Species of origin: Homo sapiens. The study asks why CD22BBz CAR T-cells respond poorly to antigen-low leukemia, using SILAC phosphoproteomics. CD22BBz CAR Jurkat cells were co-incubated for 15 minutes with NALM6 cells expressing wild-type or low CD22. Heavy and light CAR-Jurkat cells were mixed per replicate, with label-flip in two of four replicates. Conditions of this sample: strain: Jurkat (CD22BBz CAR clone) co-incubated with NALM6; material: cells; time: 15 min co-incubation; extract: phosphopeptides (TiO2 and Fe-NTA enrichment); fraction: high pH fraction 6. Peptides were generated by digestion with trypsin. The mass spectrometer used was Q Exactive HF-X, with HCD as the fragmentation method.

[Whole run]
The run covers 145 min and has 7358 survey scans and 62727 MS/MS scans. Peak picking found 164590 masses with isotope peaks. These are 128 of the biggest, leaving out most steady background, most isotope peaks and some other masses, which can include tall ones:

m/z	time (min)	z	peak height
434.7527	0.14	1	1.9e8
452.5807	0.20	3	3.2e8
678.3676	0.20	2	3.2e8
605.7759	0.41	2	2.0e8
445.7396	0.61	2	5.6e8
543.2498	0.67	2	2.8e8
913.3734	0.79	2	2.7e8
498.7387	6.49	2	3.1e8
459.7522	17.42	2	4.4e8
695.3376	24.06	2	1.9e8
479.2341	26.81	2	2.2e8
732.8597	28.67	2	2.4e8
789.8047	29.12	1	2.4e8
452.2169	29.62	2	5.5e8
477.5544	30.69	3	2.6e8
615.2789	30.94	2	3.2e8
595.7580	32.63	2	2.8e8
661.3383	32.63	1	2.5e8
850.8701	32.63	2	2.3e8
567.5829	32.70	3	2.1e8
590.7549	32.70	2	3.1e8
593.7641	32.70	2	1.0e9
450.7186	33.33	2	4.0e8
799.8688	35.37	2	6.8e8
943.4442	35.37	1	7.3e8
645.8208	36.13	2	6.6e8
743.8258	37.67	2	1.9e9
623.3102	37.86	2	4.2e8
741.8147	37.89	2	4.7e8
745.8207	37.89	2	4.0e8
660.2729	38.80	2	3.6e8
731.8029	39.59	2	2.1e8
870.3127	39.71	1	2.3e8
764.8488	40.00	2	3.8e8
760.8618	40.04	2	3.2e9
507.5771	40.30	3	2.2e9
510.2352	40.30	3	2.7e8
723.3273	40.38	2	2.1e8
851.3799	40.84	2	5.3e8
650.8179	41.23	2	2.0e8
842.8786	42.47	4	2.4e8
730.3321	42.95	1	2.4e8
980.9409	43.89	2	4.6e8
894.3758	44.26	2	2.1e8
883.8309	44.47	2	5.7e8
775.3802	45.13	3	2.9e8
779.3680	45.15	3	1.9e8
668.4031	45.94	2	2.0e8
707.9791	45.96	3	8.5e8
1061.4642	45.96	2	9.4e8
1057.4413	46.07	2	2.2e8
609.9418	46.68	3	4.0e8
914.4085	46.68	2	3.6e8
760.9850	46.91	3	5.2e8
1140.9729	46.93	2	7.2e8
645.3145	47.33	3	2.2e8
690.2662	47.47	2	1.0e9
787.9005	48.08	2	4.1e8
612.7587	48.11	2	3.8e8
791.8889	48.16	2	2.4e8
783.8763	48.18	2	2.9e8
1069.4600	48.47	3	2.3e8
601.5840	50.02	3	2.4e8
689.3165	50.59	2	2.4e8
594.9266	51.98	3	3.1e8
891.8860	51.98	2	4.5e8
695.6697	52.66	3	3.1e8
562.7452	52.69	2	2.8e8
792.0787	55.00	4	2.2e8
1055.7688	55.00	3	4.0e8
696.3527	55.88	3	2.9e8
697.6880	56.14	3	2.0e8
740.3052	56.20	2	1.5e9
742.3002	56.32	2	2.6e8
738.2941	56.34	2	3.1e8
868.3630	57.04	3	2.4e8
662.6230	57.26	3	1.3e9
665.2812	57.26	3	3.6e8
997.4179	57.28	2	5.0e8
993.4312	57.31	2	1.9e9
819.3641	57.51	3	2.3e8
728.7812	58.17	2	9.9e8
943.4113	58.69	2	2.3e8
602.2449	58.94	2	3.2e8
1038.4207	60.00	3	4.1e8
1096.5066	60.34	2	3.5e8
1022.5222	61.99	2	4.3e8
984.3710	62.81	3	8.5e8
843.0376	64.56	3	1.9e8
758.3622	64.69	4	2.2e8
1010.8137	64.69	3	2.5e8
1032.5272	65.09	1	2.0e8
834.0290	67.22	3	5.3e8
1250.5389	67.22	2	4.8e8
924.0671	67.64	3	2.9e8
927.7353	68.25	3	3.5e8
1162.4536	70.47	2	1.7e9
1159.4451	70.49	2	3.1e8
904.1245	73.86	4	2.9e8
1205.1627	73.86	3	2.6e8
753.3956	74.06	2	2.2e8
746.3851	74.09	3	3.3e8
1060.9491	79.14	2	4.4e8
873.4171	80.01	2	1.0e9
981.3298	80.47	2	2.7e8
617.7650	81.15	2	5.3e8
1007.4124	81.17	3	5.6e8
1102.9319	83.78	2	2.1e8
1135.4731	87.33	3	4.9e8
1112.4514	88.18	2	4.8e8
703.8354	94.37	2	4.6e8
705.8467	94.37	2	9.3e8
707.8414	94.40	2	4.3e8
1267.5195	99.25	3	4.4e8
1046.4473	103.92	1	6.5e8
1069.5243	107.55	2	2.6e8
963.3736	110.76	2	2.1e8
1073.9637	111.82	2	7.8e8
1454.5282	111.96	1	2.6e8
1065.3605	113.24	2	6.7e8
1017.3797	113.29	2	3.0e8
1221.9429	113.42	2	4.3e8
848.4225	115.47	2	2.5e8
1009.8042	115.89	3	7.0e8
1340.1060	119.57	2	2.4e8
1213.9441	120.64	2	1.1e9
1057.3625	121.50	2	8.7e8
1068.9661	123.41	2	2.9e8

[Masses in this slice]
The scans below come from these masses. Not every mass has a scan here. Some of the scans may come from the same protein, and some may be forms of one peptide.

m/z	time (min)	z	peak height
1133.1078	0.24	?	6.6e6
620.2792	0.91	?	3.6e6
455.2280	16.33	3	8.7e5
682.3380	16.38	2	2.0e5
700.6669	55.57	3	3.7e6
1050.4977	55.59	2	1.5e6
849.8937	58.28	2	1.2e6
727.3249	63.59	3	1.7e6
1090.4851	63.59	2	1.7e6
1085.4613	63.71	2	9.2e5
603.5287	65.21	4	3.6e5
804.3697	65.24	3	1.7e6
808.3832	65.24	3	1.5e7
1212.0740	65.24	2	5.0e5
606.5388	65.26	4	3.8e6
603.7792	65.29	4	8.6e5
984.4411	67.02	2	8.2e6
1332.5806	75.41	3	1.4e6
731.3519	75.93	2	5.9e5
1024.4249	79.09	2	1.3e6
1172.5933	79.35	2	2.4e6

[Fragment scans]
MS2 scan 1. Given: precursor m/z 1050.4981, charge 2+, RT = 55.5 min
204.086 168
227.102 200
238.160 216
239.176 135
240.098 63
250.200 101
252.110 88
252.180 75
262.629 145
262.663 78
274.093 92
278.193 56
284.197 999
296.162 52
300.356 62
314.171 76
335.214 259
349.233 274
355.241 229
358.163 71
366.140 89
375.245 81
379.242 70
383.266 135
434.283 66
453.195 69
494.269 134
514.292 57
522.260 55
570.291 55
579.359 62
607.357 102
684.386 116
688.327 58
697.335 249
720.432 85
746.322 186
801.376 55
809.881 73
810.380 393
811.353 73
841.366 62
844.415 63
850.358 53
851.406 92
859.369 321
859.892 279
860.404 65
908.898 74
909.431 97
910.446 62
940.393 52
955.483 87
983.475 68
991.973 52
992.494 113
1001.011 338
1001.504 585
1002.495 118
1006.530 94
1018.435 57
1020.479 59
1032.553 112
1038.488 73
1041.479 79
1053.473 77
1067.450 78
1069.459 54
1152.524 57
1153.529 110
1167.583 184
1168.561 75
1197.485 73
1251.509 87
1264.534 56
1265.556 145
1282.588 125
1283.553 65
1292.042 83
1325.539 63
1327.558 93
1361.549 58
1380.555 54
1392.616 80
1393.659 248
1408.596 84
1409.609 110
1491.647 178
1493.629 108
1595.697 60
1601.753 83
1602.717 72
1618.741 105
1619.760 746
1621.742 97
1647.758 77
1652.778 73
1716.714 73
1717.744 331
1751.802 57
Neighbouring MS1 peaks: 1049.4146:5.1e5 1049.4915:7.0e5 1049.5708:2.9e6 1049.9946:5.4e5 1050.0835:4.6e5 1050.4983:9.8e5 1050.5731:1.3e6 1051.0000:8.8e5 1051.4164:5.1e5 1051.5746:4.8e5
Best candidate: ALVVPEPEPDSDS[+79.9663]NQER[+6.0201]K[+4.0251]
How sure: 0.85
Protein: E3 ubiquitin-protein ligase BRE1A (RNF20, Q5VTR2)
Peak labels:
227.102,internal PE
284.197,b3+
383.266,b4+
697.335,y12-H3PO4++
746.322,y12++
810.380,y14-H3PO4++
850.358,y14-H2O++
851.406,y6+
859.369,y14++
908.898,y15++
955.483,y8-H3PO4+
1001.504,prec-H3PO4++
1041.479,prec-H2O++
1053.473,y8+
1167.583,y10-H3PO4+
1265.556,y10+
1393.659,y12-H3PO4+
1491.647,y12+
1619.760,y14-H3PO4+
1717.744,y14+

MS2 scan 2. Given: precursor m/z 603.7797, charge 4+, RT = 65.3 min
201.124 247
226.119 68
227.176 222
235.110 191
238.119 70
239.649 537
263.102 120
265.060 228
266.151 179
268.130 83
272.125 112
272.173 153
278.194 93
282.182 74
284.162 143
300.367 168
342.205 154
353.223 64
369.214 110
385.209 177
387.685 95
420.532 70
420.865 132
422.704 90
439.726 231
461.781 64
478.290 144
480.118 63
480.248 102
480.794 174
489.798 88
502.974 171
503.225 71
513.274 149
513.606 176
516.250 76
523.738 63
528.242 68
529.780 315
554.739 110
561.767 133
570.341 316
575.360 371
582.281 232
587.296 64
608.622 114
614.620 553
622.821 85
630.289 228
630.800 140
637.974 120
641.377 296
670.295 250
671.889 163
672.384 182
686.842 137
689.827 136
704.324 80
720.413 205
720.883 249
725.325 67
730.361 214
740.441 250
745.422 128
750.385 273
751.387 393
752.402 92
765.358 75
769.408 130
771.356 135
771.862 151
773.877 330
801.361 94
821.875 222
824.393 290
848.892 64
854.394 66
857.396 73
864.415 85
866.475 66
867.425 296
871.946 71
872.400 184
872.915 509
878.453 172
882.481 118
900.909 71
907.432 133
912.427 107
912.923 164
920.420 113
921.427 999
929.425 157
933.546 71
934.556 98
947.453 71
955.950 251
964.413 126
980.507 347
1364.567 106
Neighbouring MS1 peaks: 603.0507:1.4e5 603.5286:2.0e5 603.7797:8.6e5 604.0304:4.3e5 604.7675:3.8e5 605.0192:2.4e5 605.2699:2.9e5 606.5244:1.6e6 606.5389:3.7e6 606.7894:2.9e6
Best candidate: LSTTPS[+79.9663]PTSSLHEDGVEDFRR isolated at M+1
How sure: 0.90
Protein: TOX high mobility group box family member 4 (TOX4, O94842)
Peak labels:
201.124,b2+
239.649,y3++
272.125,internal DGV
284.162,b3-H2O+
385.209,b4-H2O+
420.532,y10+++
420.865,y10+++ isotope
439.726,y7++
478.290,y3+
516.250,y13+++
561.767,y9++
582.281,y15+++
630.289,y10++
670.295,y17+++
686.842,y11++
730.361,y12++
765.358,y13-NH3++
773.877,y13++
824.393,y14++
864.415,y15-NH3++
872.915,y15++
878.453,y7+
907.432,y16-H3PO4++
955.950,y17-H3PO4++

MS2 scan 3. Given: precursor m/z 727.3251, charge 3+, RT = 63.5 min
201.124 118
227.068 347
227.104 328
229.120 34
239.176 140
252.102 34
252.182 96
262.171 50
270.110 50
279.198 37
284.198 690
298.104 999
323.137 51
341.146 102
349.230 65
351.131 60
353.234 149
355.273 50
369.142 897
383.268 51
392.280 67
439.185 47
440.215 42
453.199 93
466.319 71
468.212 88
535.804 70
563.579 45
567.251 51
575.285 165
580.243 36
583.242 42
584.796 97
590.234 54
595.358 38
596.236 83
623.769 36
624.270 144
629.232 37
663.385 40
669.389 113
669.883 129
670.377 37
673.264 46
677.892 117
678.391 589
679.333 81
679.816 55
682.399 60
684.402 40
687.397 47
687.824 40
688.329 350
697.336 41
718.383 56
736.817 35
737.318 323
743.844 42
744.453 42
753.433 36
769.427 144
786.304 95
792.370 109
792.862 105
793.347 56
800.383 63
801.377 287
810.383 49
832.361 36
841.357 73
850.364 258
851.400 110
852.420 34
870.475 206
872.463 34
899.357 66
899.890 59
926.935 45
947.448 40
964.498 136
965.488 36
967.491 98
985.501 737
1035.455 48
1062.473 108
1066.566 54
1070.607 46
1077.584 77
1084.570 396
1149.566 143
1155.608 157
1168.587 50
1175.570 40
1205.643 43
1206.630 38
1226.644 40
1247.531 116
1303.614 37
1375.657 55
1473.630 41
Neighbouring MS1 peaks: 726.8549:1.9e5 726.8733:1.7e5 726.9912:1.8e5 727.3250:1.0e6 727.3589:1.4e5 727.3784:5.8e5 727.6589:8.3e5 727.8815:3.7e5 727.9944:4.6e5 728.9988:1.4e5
Against scan 1, this peptide measures about 79.97 Da heavier. The peaks in common include scan 1's b3+, b4+ and y6+. Moved by the same mass, divided by the ion's charge: that scan's y12++ to 786.304, y14++ to 899.357.
Best candidate: ALVVPEPEPDS[+79.9663]DS[+79.9663]NQER[+6.0201]K[+4.0251]
How sure: 0.90
Protein: E3 ubiquitin-protein ligase BRE1A (RNF20, Q5VTR2)
Peak labels:
284.198,b3+
355.273,a4+
383.268,b4+
624.270,y10-H3PO4++
673.264,y10++
684.402,y5+
737.318,y12-H3PO4++
753.433,y6-H3PO4+
786.304,y12++
850.364,y14-H3PO4++
851.400,y6+
899.357,y14++
899.890,y15-H3PO4++
1035.455,y8-H3PO4+
1247.531,y10-H3PO4+
1473.630,y12-H3PO4+

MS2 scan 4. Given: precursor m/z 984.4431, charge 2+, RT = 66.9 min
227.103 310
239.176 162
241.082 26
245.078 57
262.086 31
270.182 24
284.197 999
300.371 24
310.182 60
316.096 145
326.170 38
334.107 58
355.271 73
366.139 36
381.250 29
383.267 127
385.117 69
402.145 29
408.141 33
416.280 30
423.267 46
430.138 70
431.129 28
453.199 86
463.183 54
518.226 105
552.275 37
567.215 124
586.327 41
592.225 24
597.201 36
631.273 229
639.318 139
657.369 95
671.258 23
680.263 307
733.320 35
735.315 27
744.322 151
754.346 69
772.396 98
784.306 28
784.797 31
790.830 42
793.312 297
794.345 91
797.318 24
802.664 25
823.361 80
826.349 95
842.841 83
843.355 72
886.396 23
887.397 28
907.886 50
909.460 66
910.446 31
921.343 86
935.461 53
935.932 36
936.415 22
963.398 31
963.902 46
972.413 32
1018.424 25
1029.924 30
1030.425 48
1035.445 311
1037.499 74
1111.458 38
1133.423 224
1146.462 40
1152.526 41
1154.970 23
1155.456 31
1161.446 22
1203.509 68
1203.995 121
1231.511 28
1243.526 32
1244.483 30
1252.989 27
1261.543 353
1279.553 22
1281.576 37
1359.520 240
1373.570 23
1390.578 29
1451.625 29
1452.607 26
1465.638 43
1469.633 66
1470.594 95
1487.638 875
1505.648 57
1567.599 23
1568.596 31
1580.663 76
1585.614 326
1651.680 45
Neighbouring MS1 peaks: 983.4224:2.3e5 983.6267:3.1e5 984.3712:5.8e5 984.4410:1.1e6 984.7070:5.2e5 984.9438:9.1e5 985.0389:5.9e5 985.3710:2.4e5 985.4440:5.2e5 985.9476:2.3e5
Compared with scan 1, this peptide measures about 132.11 Da lighter. Recurring here: that scan's b3+ and b4+. Shifted by that mass, divided by the ion's charge: that scan's y8+ to 921.343 (y7+ here), y10+ to 1133.423 (y9+ here), y12+ to 1359.520 (y11+ here), y12++ to 680.263 (y11++ here), y14+ to 1585.614 (y13+ here).
Best candidate: ALVVPEPEPDS[+79.9663]DSNQER[+6.0201]
How sure: 0.99
Protein: E3 ubiquitin-protein ligase BRE1A (RNF20, Q5VTR2)
Peak labels:
227.103,internal PE
284.197,b3+
310.182,y2+
326.170,internal VPE
355.271,a4+
383.267,b4+
453.199,internal PEPE
518.226,y9-H3PO4++
567.215,y9++
631.273,y11-H3PO4++
639.318,y5+
671.258,y11-H2O++
680.263,y11++
744.322,y13-H3PO4++
754.346,y6+
784.306,y13-H2O++
784.797,y13-NH3++
793.312,y13++
823.361,y7-H3PO4+
842.841,y14++
921.343,y7+
1035.445,y9-H3PO4+
1133.423,y9+
1261.543,y11-H3PO4+
1359.520,y11+
1390.578,y12-H3PO4+
1487.638,y13-H3PO4+
1567.599,y13-H2O+
1568.596,y13-NH3+
1585.614,y13+

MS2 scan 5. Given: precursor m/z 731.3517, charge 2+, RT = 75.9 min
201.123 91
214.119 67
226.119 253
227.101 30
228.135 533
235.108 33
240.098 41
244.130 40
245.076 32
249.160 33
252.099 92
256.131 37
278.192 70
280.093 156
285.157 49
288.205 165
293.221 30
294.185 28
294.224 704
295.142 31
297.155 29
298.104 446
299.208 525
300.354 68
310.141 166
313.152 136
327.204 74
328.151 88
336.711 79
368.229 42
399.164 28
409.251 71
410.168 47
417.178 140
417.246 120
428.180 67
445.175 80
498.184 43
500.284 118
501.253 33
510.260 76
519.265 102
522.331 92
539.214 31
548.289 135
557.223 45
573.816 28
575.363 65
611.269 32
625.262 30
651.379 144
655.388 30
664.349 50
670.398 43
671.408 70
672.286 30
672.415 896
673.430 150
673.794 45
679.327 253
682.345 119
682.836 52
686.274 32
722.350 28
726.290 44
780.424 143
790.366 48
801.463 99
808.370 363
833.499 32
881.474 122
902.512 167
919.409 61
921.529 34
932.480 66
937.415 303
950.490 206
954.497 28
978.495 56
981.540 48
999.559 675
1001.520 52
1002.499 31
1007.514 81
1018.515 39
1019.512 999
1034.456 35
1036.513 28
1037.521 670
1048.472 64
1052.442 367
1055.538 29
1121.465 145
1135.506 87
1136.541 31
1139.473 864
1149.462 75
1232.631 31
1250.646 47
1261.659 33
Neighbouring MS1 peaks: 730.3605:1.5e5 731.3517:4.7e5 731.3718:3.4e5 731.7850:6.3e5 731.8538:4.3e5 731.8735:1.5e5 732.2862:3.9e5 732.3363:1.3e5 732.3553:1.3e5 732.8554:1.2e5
Best candidate: LGGVSS[+79.9663]TEELDIR[+6.0201]
How sure: 0.98
Protein: E3 ubiquitin-protein ligase BRE1A (RNF20, Q5VTR2)
Peak labels:
214.119,internal GGV
226.119,internal GVS-H2O
228.135,b3+
244.130,internal GVS
294.224,y2+
299.208,a4+
327.204,b4+
409.251,y3+
519.265,y9-H3PO4++
522.331,y4+
651.379,y5+
722.350,prec-H2O++
780.424,y6+
881.474,y7+
950.490,y8-H3PO4+
1037.521,y9-H3PO4+
1048.472,y8+
1135.506,y9+
1250.646,y12-H3PO4+

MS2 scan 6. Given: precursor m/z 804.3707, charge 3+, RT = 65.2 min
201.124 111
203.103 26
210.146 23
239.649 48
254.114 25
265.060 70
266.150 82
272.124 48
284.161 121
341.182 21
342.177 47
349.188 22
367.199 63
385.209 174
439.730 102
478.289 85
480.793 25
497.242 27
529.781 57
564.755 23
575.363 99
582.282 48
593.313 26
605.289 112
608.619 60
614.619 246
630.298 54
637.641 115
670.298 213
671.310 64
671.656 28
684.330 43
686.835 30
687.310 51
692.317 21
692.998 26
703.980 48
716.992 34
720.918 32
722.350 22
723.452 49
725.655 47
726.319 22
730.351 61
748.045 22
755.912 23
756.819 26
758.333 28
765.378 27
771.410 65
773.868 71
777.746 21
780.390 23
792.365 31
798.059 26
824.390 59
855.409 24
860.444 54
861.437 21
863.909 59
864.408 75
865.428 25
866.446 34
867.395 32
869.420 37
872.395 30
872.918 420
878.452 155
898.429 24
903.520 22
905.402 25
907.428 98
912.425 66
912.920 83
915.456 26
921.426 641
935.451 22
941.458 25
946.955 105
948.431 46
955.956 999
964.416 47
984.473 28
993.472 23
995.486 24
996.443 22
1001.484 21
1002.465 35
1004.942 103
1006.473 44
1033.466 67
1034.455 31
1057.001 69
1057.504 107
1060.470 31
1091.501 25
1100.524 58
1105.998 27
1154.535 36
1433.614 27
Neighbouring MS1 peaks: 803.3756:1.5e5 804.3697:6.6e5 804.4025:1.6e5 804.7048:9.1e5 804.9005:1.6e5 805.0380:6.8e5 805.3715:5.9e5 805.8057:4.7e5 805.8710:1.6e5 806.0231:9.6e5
Best candidate: LSTTPS[+79.9663]PTSSLHEDGVEDFRR
How sure: 0.99
Protein: TOX high mobility group box family member 4 (TOX4, O94842)
Peak labels:
201.124,b2+
203.103,internal TT
239.649,y3++
265.060,internal PS[+79.9663]
272.124,internal DGV
284.161,b3-H2O+
385.209,b4-H2O+
439.730,y7++
478.289,y3+
497.242,y8++
593.313,y4+
630.298,y10++
686.835,y11++
703.980,y18+++
730.351,y12++
773.868,y13++
824.390,y14++
860.444,y7-H2O+
863.909,y15-H2O++
864.408,y15-NH3++
872.918,y15++
878.452,y7+
907.428,y16-H3PO4++
941.458,b10-H3PO4+
955.956,y17-H3PO4++
993.472,y8+
1004.942,y17++
1006.473,y18-H3PO4++
1057.001,y19-H3PO4++
1057.504,y19-H3PO4++ isotope
1100.524,y20-H3PO4++
1105.998,y19++

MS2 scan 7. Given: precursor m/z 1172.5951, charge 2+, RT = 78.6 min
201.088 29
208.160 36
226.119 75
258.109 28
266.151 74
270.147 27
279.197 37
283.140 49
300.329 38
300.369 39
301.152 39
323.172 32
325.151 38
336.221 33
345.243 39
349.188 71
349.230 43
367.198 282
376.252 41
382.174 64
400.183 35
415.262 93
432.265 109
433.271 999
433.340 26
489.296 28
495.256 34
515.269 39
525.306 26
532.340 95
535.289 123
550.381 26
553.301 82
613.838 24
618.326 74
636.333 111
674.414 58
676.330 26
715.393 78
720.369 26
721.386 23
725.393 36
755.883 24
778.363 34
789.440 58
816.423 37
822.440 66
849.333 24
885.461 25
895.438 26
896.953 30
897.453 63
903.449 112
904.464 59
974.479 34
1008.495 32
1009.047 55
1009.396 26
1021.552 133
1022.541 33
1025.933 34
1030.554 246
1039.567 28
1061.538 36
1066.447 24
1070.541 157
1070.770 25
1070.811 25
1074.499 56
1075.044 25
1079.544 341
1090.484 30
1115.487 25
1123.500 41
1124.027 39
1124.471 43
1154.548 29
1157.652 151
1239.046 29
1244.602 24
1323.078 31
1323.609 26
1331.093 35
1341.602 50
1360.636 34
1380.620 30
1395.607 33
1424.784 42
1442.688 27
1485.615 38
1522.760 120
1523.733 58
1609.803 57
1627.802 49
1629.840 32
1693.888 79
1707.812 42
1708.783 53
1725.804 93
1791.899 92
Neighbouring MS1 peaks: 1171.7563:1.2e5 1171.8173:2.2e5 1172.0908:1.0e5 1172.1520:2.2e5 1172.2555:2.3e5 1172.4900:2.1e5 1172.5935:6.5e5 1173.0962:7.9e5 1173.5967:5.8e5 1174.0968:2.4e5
Best candidate: SVPPATPATPTS[+79.9663]PATVDAAVPGAGK[+4.0251]
How sure: 0.95
Protein: Phostensin (PPP1R18, Q6NYC8)
Peak labels:
208.160,y2+
226.119,internal PGA
258.109,internal DAA
266.151,b3-H2O+
270.147,internal PAT
279.197,y3+
283.140,internal PGAG
336.221,y4+
367.198,internal PPAT
433.271,y5+
525.306,a6+
532.340,y6+
535.289,b6-H2O+
553.301,b6+
613.838,y14-H3PO4++
674.414,y8+
721.386,b8+
789.440,y9+
822.440,b9+
1030.554,y23-H3PO4++
1070.541,y23-H2O++
1079.544,y23++
1157.652,y13+
1424.784,y16-H3PO4+
1522.760,y16+
1693.888,y19-H3PO4+
1791.899,y19+

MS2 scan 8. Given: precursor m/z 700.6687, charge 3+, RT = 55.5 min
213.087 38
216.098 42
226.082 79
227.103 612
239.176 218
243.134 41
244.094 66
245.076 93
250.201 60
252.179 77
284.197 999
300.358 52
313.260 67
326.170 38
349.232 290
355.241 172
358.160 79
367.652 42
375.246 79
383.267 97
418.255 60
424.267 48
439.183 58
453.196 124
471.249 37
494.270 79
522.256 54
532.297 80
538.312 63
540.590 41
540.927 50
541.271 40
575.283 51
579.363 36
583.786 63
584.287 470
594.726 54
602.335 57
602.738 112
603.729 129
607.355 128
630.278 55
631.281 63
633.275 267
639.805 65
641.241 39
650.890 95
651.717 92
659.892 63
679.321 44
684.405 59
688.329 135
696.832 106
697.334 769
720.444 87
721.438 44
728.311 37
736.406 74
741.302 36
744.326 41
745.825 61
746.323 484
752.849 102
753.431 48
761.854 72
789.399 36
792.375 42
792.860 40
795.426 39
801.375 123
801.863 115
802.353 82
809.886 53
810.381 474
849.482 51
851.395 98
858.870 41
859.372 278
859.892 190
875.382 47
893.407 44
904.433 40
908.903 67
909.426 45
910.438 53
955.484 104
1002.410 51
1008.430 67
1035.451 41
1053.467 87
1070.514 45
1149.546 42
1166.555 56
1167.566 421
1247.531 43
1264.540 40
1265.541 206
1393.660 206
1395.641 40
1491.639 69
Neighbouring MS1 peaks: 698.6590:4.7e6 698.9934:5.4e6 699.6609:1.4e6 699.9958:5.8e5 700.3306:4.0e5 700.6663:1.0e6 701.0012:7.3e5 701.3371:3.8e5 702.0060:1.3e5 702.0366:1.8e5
The same neutral mass as scan 1, at another charge and at about the same time. Shared peaks include scan 1's b3+, b4+, y8+, y10+, y12+, y12++, y14++ and y15++.
Best candidate: ALVVPEPEPDSDS[+79.9663]NQER[+6.0201]K[+4.0251]
How sure: 0.95
Protein: E3 ubiquitin-protein ligase BRE1A (RNF20, Q5VTR2)
Peak labels:
213.087,internal PD
227.103,internal PE
284.197,b3+
313.260,y2+
326.170,internal VPE
383.267,b4+
439.183,internal PEPD
453.196,internal PEPE
584.287,y10-H3PO4++
633.275,y10++
641.241,internal PEPDSD
684.405,y5+
697.334,y12-H3PO4++
746.323,y12++
753.431,y6-H3PO4+
761.854,y13-H3PO4++
810.381,y14-H3PO4++
859.372,y14++
908.903,y15++
955.484,y8-H3PO4+
1035.451,y8-H2O+
1053.467,y8+
1070.514,y9-H3PO4+
1167.566,y10-H3PO4+
1247.531,y10-H2O+
1265.541,y10+
1393.660,y12-H3PO4+
1491.639,y12+

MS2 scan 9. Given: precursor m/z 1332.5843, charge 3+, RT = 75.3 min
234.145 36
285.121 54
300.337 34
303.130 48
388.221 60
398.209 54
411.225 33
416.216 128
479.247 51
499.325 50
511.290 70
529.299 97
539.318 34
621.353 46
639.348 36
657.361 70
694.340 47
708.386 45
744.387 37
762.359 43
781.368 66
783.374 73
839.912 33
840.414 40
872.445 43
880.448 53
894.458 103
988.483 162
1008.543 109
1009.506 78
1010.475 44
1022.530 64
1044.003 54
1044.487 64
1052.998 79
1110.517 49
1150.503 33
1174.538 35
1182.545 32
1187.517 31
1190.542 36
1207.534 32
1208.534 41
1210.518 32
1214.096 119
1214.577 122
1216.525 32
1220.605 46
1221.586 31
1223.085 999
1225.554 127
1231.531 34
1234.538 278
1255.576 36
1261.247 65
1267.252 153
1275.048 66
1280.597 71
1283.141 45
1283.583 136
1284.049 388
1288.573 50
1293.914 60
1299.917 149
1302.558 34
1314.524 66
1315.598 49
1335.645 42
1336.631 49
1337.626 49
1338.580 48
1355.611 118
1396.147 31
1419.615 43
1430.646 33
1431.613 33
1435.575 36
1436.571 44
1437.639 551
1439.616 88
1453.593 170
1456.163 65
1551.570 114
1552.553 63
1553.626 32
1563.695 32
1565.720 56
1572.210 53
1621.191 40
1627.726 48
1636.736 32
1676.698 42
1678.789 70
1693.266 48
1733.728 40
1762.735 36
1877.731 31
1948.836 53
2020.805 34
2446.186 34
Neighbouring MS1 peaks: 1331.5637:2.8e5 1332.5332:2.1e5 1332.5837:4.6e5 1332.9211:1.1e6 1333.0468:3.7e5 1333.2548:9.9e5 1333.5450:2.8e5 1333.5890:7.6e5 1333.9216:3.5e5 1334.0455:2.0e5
Best candidate: SGSALLQSQS[+79.9663]S[+79.9663]TEDPKDEPAELKPDSEDLSSQSSASK
How sure: 0.55
Runners-up: SGSALLQSQSS[+79.9663]T[+79.9663]EDPKDEPAELKPDSEDLSSQSSASK 0.20; SGSALLQSQS[+79.9663]ST[+79.9663]EDPKDEPAELKPDSEDLSSQSSASK 0.20
Positional isomers that this scan does not fully resolve.
Protein: E3 ubiquitin-protein ligase BRE1A (RNF20, Q5VTR2)
Peak labels (first sequence):
234.145,y2+
285.121,b4-H2O+
303.130,b4+
388.221,a5+
398.209,b5-H2O+
411.225,internal PAEL
416.216,b5+
479.247,y5+
511.290,b6-H2O+
529.299,b6+
539.318,internal PAELK
639.348,b7-H2O+
657.361,b7+
694.340,y7+
744.387,b8+
781.368,y8+
783.374,y15++
839.912,y16++
840.414,y16++ isotope
872.445,b9+
894.458,y9+
988.483,y19++
1044.003,y20-H2O++
1044.487,y20-NH3++
1052.998,y20++
1110.517,y21++
1174.538,y22++
1207.534,y12-H2O+
1208.534,y12-NH3+
1214.096,y23-H2O++
1214.577,y23-NH3++
1223.085,y23++
1225.554,y12+
1280.597,y24++
1299.917,prec-H3PO4+++
1336.631,y25-NH3++
1338.580,b13-H3PO4+
1419.615,y14-H2O+
1437.639,y14+
1453.593,b14-H3PO4+
1551.570,b14+
1553.626,y28-H2O++
1565.720,y15+
1621.191,y30-H3PO4++
1678.789,y16+
2020.805,b18+

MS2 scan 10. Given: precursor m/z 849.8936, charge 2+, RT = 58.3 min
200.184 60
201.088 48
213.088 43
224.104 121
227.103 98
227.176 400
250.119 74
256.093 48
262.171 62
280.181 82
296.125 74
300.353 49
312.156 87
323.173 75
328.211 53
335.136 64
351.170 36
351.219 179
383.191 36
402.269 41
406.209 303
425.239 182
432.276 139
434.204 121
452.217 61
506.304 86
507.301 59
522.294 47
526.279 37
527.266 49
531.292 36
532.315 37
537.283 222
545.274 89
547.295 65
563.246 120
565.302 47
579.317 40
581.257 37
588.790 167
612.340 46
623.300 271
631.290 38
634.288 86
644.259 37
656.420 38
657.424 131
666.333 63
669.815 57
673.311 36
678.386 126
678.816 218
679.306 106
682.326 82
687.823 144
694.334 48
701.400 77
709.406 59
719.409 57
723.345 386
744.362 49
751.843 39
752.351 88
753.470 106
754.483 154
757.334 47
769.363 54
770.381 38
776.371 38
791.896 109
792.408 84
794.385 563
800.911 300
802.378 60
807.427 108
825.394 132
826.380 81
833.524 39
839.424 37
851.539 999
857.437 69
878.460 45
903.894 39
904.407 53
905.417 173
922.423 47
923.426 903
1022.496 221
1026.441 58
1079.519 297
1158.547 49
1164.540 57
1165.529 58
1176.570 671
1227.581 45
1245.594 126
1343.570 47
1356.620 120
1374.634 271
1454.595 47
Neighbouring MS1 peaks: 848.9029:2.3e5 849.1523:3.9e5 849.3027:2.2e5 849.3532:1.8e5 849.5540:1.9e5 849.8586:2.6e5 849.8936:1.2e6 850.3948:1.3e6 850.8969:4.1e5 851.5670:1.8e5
Best candidate: LLES[+79.9663]PGVEAGEGEAEK[+4.0251]
How sure: 0.99
Protein: Phostensin (PPP1R18, Q6NYC8)
Peak labels:
201.088,internal EA
227.176,b2+
262.171,y2-H2O+
280.181,y2+
351.219,y3+
383.191,internal PGVE
425.239,b4-H3PO4+
522.294,b5-H3PO4+
537.283,y5+
579.317,b6-H3PO4+
588.790,y12++
623.300,y13-H3PO4++
678.386,b7-H3PO4+
687.823,y14-H3PO4++
723.345,y7+
744.362,y15-H3PO4++
794.385,y8+
800.911,prec-H3PO4++
807.427,b8-H3PO4+
878.460,b9-H3PO4+
923.426,y9+
1022.496,y10+
1079.519,y11+
1176.570,y12+
1245.594,y13-H3PO4+
1343.570,y13+
1374.634,y14-H3PO4+
1454.595,y14-H2O+

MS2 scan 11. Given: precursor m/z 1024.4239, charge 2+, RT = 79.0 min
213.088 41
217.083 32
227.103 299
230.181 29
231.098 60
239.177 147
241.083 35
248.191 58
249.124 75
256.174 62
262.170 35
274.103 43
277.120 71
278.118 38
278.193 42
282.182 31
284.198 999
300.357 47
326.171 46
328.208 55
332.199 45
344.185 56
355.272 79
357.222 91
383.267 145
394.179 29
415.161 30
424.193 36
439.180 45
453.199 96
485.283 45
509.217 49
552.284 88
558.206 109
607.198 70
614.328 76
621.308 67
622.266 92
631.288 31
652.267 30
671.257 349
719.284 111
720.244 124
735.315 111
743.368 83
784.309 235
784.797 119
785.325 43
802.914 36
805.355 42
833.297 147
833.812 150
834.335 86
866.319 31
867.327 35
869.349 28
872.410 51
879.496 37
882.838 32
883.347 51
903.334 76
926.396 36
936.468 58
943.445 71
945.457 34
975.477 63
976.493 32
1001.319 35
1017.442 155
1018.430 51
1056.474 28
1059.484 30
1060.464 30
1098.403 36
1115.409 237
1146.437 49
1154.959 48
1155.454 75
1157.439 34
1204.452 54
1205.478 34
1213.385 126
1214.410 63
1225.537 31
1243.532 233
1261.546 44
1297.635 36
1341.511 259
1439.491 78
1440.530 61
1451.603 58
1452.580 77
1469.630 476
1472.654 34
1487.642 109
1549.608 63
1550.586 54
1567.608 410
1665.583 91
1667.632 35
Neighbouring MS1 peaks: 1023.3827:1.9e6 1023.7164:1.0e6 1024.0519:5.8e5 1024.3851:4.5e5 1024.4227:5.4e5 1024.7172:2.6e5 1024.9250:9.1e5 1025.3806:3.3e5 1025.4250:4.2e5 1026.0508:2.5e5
Relative to scan 4, the neutral mass is about 79.96 Da heavier. Shared peaks include scan 4's b3+ and b4+. Shifted by that mass, divided by the ion's charge: scan 4's y5+ to 719.284, y7+ to 1001.319, y9+ to 1213.385, y9++ to 607.198, y11+ to 1439.491.
Best candidate: ALVVPEPEPDS[+79.9663]DS[+79.9663]NQER[+6.0201]
How sure: 0.90
Protein: E3 ubiquitin-protein ligase BRE1A (RNF20, Q5VTR2)
Peak labels:
213.088,internal PD
227.103,internal PE
284.198,b3+
326.171,internal VPE
355.272,a4+
383.267,b4+
439.180,internal PEPD
453.199,internal PEPE
552.284,y4+
558.206,y9-H3PO4++
607.198,y9++
621.308,y5-H3PO4+
671.257,y11-H3PO4++
719.284,y5+
720.244,y11++
784.309,y13-H3PO4++
833.297,y13++
882.838,y14++
883.347,y14++ isotope
903.334,y7-H3PO4+
1001.319,y7+
1115.409,y9-H3PO4+
1213.385,y9+
1341.511,y11-H3PO4+
1439.491,y11+
1567.608,y13-H3PO4+
1665.583,y13+

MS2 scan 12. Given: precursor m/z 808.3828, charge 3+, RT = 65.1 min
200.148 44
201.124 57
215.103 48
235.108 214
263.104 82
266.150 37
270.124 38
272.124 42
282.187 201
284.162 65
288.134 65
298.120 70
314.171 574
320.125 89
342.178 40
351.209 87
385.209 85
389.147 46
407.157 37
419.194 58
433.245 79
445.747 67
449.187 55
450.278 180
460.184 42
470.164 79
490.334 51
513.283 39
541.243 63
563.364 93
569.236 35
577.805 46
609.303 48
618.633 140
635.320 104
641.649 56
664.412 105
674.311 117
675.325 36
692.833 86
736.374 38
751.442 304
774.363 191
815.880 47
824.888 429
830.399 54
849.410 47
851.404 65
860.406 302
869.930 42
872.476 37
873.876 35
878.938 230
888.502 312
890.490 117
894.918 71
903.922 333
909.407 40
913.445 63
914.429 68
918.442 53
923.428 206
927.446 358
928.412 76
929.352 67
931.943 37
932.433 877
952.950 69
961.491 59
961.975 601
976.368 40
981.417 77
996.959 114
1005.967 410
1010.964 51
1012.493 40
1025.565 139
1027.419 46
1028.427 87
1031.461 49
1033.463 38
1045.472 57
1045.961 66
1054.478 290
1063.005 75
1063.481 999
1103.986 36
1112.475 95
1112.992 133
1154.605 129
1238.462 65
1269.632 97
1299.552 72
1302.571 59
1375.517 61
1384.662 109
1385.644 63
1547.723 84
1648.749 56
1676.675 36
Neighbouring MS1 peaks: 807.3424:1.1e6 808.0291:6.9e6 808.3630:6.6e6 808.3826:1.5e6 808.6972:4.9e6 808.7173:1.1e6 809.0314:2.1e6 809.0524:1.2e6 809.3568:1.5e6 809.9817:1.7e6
Relative to scan 6, the neutral mass is about 12.04 Da heavier. Shared peaks include that scan's b2+. Shifted by that mass, divided by the ion's charge: that scan's y3+ to 490.334, y7+ to 890.490, y7++ to 445.747, y12++ to 736.374, y15++ to 878.938.
Best candidate: LSTTPS[+79.9663]PTSSLHEDGVEDFR[+6.0201]R[+6.0201]
How sure: 0.90
Protein: TOX high mobility group box family member 4 (TOX4, O94842)
Peak labels:
201.124,b2+
284.162,b3-H2O+
385.209,b4-H2O+
445.747,y7++
490.334,y3+
736.374,y12++
869.930,y15-H2O++
872.476,y7-H2O+
878.938,y15++
890.490,y7+
913.445,y16-H3PO4++
961.975,y17-H3PO4++
1010.964,y17++
1012.493,y18-H3PO4++
1112.992,b20-H2O++

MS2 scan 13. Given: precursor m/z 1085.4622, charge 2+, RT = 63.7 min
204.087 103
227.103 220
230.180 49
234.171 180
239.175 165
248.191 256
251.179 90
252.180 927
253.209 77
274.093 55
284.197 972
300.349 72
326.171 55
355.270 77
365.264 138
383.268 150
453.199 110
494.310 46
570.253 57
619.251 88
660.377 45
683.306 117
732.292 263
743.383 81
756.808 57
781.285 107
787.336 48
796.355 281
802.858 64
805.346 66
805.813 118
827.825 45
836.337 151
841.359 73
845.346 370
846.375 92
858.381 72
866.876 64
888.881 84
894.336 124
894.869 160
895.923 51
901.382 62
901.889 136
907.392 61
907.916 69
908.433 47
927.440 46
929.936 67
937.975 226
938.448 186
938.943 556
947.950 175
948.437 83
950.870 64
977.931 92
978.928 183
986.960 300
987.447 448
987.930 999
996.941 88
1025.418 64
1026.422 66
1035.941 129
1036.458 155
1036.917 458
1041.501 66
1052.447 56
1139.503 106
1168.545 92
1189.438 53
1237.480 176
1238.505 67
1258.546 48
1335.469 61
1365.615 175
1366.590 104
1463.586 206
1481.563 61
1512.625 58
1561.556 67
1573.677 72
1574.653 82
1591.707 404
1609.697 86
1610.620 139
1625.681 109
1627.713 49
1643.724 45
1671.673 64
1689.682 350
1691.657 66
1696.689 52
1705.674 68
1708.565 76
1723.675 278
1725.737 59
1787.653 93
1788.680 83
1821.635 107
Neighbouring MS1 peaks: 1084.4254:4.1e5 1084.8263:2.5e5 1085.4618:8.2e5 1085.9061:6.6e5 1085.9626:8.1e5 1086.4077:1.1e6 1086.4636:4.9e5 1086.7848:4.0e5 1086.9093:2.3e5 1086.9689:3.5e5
Compared with scan 3, this peptide measures about 10.04 Da lighter. The peaks in common include that scan's b3+ and b4+. Shifted by that mass, divided by the ion's charge: that scan's y6+ to 841.359, y12++ to 781.285, y14++ to 894.336.
Best candidate: ALVVPEPEPDS[+79.9663]DS[+79.9663]NQERK
How sure: 0.90
Protein: E3 ubiquitin-protein ligase BRE1A (RNF20, Q5VTR2)
Peak labels:
284.197,b3+
326.171,internal VPE
355.270,a4+
383.268,b4+
453.199,internal PEPE
619.251,y10-H3PO4++
732.292,y12-H3PO4++
743.383,y6-H3PO4+
781.285,y12++
841.359,y6+
845.346,y14-H3PO4++
894.336,y14++
894.869,y15-H3PO4++
1025.418,y8-H3PO4+
1026.422,y8-H3PO4+ isotope
1036.458,prec-H3PO4++
1237.480,y10-H3PO4+
1335.469,y10+
1463.586,y12-H3PO4+
1512.625,b14-H3PO4+
1561.556,y12+
1610.620,b14+
1689.682,y14-H3PO4+
1787.653,y14+

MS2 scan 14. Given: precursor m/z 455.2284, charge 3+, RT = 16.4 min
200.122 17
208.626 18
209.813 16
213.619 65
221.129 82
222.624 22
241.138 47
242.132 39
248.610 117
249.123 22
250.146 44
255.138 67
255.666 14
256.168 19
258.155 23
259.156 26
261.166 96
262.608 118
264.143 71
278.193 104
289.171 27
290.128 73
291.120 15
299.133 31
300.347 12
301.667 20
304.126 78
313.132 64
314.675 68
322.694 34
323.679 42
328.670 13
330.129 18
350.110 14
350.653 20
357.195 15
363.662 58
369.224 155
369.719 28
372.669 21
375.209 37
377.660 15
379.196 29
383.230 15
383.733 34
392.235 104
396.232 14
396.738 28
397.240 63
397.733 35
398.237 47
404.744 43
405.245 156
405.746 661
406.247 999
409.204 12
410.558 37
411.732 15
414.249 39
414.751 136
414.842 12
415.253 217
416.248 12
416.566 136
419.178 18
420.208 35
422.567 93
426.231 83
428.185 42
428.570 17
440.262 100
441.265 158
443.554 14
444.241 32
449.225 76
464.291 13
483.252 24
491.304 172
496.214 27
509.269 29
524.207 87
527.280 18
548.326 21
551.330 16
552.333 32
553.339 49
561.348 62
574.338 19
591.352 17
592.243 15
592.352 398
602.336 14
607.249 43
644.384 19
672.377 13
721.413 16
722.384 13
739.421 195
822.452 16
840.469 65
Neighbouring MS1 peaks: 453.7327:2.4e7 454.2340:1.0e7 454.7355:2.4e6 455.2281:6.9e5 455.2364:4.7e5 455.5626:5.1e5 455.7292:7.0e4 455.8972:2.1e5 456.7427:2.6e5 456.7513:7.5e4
Best candidate: R[+6.0201]S[+79.9663]GHTFTVNPR[+6.0201]
How sure: 0.99
Protein: Phostensin (PPP1R18, Q6NYC8)
Peak labels:
213.619,b4-H3PO4++
261.166,y2-NH3+
262.608,b4++
264.143,b5-H3PO4++
278.193,y2+
289.171,b3-H3PO4+
304.126,b5-H2O++
313.132,b5++
330.129,b2+
375.209,y3-NH3+
377.660,b6-H2O++
392.235,y3+
411.732,y7-H2O++
422.567,prec-H3PO4+++
426.231,b4-H3PO4+
428.185,b7-H2O++
449.225,prec-H2O+++
491.304,y4+
496.214,a4+
509.269,y9-NH3++
524.207,b4+
527.280,b5-H3PO4+
574.338,y5-H2O+
592.352,y5+
607.249,b5-H2O+
721.413,y6-H2O+
739.421,y6+
822.452,y7-H2O+
840.469,y7+

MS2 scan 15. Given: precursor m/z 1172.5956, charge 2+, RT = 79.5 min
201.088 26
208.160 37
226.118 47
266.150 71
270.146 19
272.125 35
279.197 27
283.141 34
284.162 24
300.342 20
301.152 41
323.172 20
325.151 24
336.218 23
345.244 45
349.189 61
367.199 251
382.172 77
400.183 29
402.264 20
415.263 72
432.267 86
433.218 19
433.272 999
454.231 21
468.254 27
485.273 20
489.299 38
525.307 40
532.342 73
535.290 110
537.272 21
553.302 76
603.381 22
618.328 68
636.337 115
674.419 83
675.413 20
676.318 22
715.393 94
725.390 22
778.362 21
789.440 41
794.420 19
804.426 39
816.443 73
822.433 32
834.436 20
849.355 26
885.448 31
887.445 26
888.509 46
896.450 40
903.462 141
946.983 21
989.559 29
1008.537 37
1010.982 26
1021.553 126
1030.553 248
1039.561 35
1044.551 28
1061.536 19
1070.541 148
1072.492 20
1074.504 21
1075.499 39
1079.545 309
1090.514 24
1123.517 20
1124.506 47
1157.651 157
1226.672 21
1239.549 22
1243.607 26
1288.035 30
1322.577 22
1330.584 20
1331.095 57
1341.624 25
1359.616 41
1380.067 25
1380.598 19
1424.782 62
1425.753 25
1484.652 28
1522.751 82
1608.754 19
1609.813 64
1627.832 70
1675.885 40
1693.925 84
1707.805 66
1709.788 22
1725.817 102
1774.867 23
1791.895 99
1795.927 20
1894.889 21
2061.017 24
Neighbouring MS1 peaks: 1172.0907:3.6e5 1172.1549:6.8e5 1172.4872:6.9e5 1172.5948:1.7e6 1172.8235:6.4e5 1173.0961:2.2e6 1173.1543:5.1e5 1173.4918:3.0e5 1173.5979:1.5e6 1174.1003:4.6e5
The same precursor as scan 7. Recurring here: that scan's y5+, y6+, y8+, y9+, y13+, y16+, y19+ and y23++.
Best candidate: SVPPATPATPTS[+79.9663]PATVDAAVPGAGK[+4.0251]
How sure: 0.95
Protein: Phostensin (PPP1R18, Q6NYC8)
Peak labels:
208.160,y2+
226.118,internal PGA
266.150,b3-H2O+
270.146,internal PAT
279.197,y3+
283.141,internal PGAG
284.162,b3+
336.218,y4+
367.199,internal PPAT
433.272,y5+
525.307,a6+
532.342,y6+
535.290,b6-H2O+
553.302,b6+
603.381,y7+
674.419,y8+
789.440,y9+
804.426,b9-H2O+
822.433,b9+
887.445,y19-H2O++
888.509,y10+
896.450,y19++
946.983,y20++
989.559,y11+
1030.553,y23-H3PO4++
1070.541,y23-H2O++
1079.545,y23++
1157.651,y13+
1226.672,y14-H3PO4+
1424.782,y16-H3PO4+
1522.751,y16+
1693.925,y19-H3PO4+
1774.867,y19-NH3+
1791.895,y19+
2061.017,y22+

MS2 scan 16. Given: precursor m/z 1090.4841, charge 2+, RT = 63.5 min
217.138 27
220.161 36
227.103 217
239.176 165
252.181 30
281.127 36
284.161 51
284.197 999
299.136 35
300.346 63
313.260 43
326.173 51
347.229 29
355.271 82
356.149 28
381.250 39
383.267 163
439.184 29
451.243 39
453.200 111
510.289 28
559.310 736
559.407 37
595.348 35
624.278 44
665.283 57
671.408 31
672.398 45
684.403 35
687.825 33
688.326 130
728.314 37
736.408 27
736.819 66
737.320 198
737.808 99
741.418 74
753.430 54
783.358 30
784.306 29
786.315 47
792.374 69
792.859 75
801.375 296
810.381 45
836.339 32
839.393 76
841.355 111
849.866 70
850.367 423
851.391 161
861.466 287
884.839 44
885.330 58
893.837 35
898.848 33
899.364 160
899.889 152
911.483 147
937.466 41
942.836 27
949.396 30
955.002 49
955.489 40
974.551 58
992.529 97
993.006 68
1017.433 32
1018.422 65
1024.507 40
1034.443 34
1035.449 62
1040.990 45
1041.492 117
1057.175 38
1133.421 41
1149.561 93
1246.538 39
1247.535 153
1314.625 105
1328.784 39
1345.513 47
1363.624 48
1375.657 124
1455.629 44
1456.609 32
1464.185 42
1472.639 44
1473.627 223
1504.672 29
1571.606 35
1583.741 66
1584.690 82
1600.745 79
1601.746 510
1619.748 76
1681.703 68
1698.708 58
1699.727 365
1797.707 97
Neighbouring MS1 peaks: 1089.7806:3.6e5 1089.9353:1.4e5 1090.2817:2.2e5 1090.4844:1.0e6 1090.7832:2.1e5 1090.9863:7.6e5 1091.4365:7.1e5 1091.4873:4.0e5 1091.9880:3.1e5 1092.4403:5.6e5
The same neutral mass as scan 3, in a different charge state and at about the same time. Shared peaks include that scan's b3+, b4+, y5+, y12++ and y14++.
Best candidate: ALVVPEPEPDS[+79.9663]DS[+79.9663]NQER[+6.0201]K[+4.0251]
How sure: 0.90
Protein: E3 ubiquitin-protein ligase BRE1A (RNF20, Q5VTR2)
Peak labels:
284.197,b3+
313.260,y2+
326.173,internal VPE
355.271,a4+
356.149,internal EPE
383.267,b4+
439.184,internal PEPD
453.200,internal PEPE
624.278,y10-H3PO4++
665.283,internal PEPEPD
684.403,y5+
737.320,y12-H3PO4++
753.430,y6-H3PO4+
786.315,y12++
850.367,y14-H3PO4++
899.364,y14++
949.396,y7-NH3+
1035.449,y8-H3PO4+
1041.492,prec-H3PO4++
1133.421,y8+
1247.535,y10-H3PO4+
1345.513,y10+
1473.627,y12-H3PO4+
1571.606,y12+
1699.727,y14-H3PO4+
1797.707,y14+

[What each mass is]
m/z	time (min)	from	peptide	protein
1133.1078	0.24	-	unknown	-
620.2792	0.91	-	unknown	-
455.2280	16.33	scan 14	R[+6.0201]S[+79.9663]GHTFTVNPR[+6.0201]	PPP1R18
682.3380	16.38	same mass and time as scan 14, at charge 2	R[+6.0201]S[+79.9663]GHTFTVNPR[+6.0201]	PPP1R18
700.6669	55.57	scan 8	ALVVPEPEPDSDS[+79.9663]NQER[+6.0201]K[+4.0251]	RNF20
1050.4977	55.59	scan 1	ALVVPEPEPDSDS[+79.9663]NQER[+6.0201]K[+4.0251]	RNF20
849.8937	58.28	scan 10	LLES[+79.9663]PGVEAGEGEAEK[+4.0251]	PPP1R18
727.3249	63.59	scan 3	ALVVPEPEPDS[+79.9663]DS[+79.9663]NQER[+6.0201]K[+4.0251]	RNF20
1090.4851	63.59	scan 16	ALVVPEPEPDS[+79.9663]DS[+79.9663]NQER[+6.0201]K[+4.0251]	RNF20
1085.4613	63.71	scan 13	ALVVPEPEPDS[+79.9663]DS[+79.9663]NQERK	RNF20
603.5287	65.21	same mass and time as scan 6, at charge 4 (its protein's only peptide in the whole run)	LSTTPS[+79.9663]PTSSLHEDGVEDFRR	TOX4 (rests on one peptide)
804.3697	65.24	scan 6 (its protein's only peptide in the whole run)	LSTTPS[+79.9663]PTSSLHEDGVEDFRR	TOX4 (rests on one peptide)
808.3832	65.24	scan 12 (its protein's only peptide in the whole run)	LSTTPS[+79.9663]PTSSLHEDGVEDFR[+6.0201]R[+6.0201]	TOX4 (rests on one peptide)
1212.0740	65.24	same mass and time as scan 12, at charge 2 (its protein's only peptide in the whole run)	LSTTPS[+79.9663]PTSSLHEDGVEDFR[+6.0201]R[+6.0201]	TOX4 (rests on one peptide)
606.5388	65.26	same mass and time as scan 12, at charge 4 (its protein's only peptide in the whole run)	LSTTPS[+79.9663]PTSSLHEDGVEDFR[+6.0201]R[+6.0201]	TOX4 (rests on one peptide)
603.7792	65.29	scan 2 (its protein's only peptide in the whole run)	LSTTPS[+79.9663]PTSSLHEDGVEDFRR isolated at M+1	TOX4 (rests on one peptide)
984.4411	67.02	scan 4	ALVVPEPEPDS[+79.9663]DSNQER[+6.0201]	RNF20
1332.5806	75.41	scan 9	SGSALLQSQS[+79.9663]S[+79.9663]TEDPKDEPAELKPDSEDLSSQSSASK (site uncertain)	RNF20
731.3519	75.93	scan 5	LGGVSS[+79.9663]TEELDIR[+6.0201]	RNF20
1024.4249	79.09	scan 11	ALVVPEPEPDS[+79.9663]DS[+79.9663]NQER[+6.0201]	RNF20
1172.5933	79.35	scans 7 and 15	SVPPATPATPTS[+79.9663]PATVDAAVPGAGK[+4.0251]	PPP1R18

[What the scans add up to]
- Scans 1, 3, 4, 5, 8, 9, 11, 13 and 16: 4 peptides of E3 ubiquitin-protein ligase BRE1A (RNF20, Q5VTR2). These scans cover residues 37-49, 126-143 and 515-551 of its 975 residues.
- Scans 7, 10, 14 and 15: 3 peptides of Phostensin (PPP1R18, Q6NYC8). These scans cover residues 365-380, 467-477 and 479-503 of its 613 residues.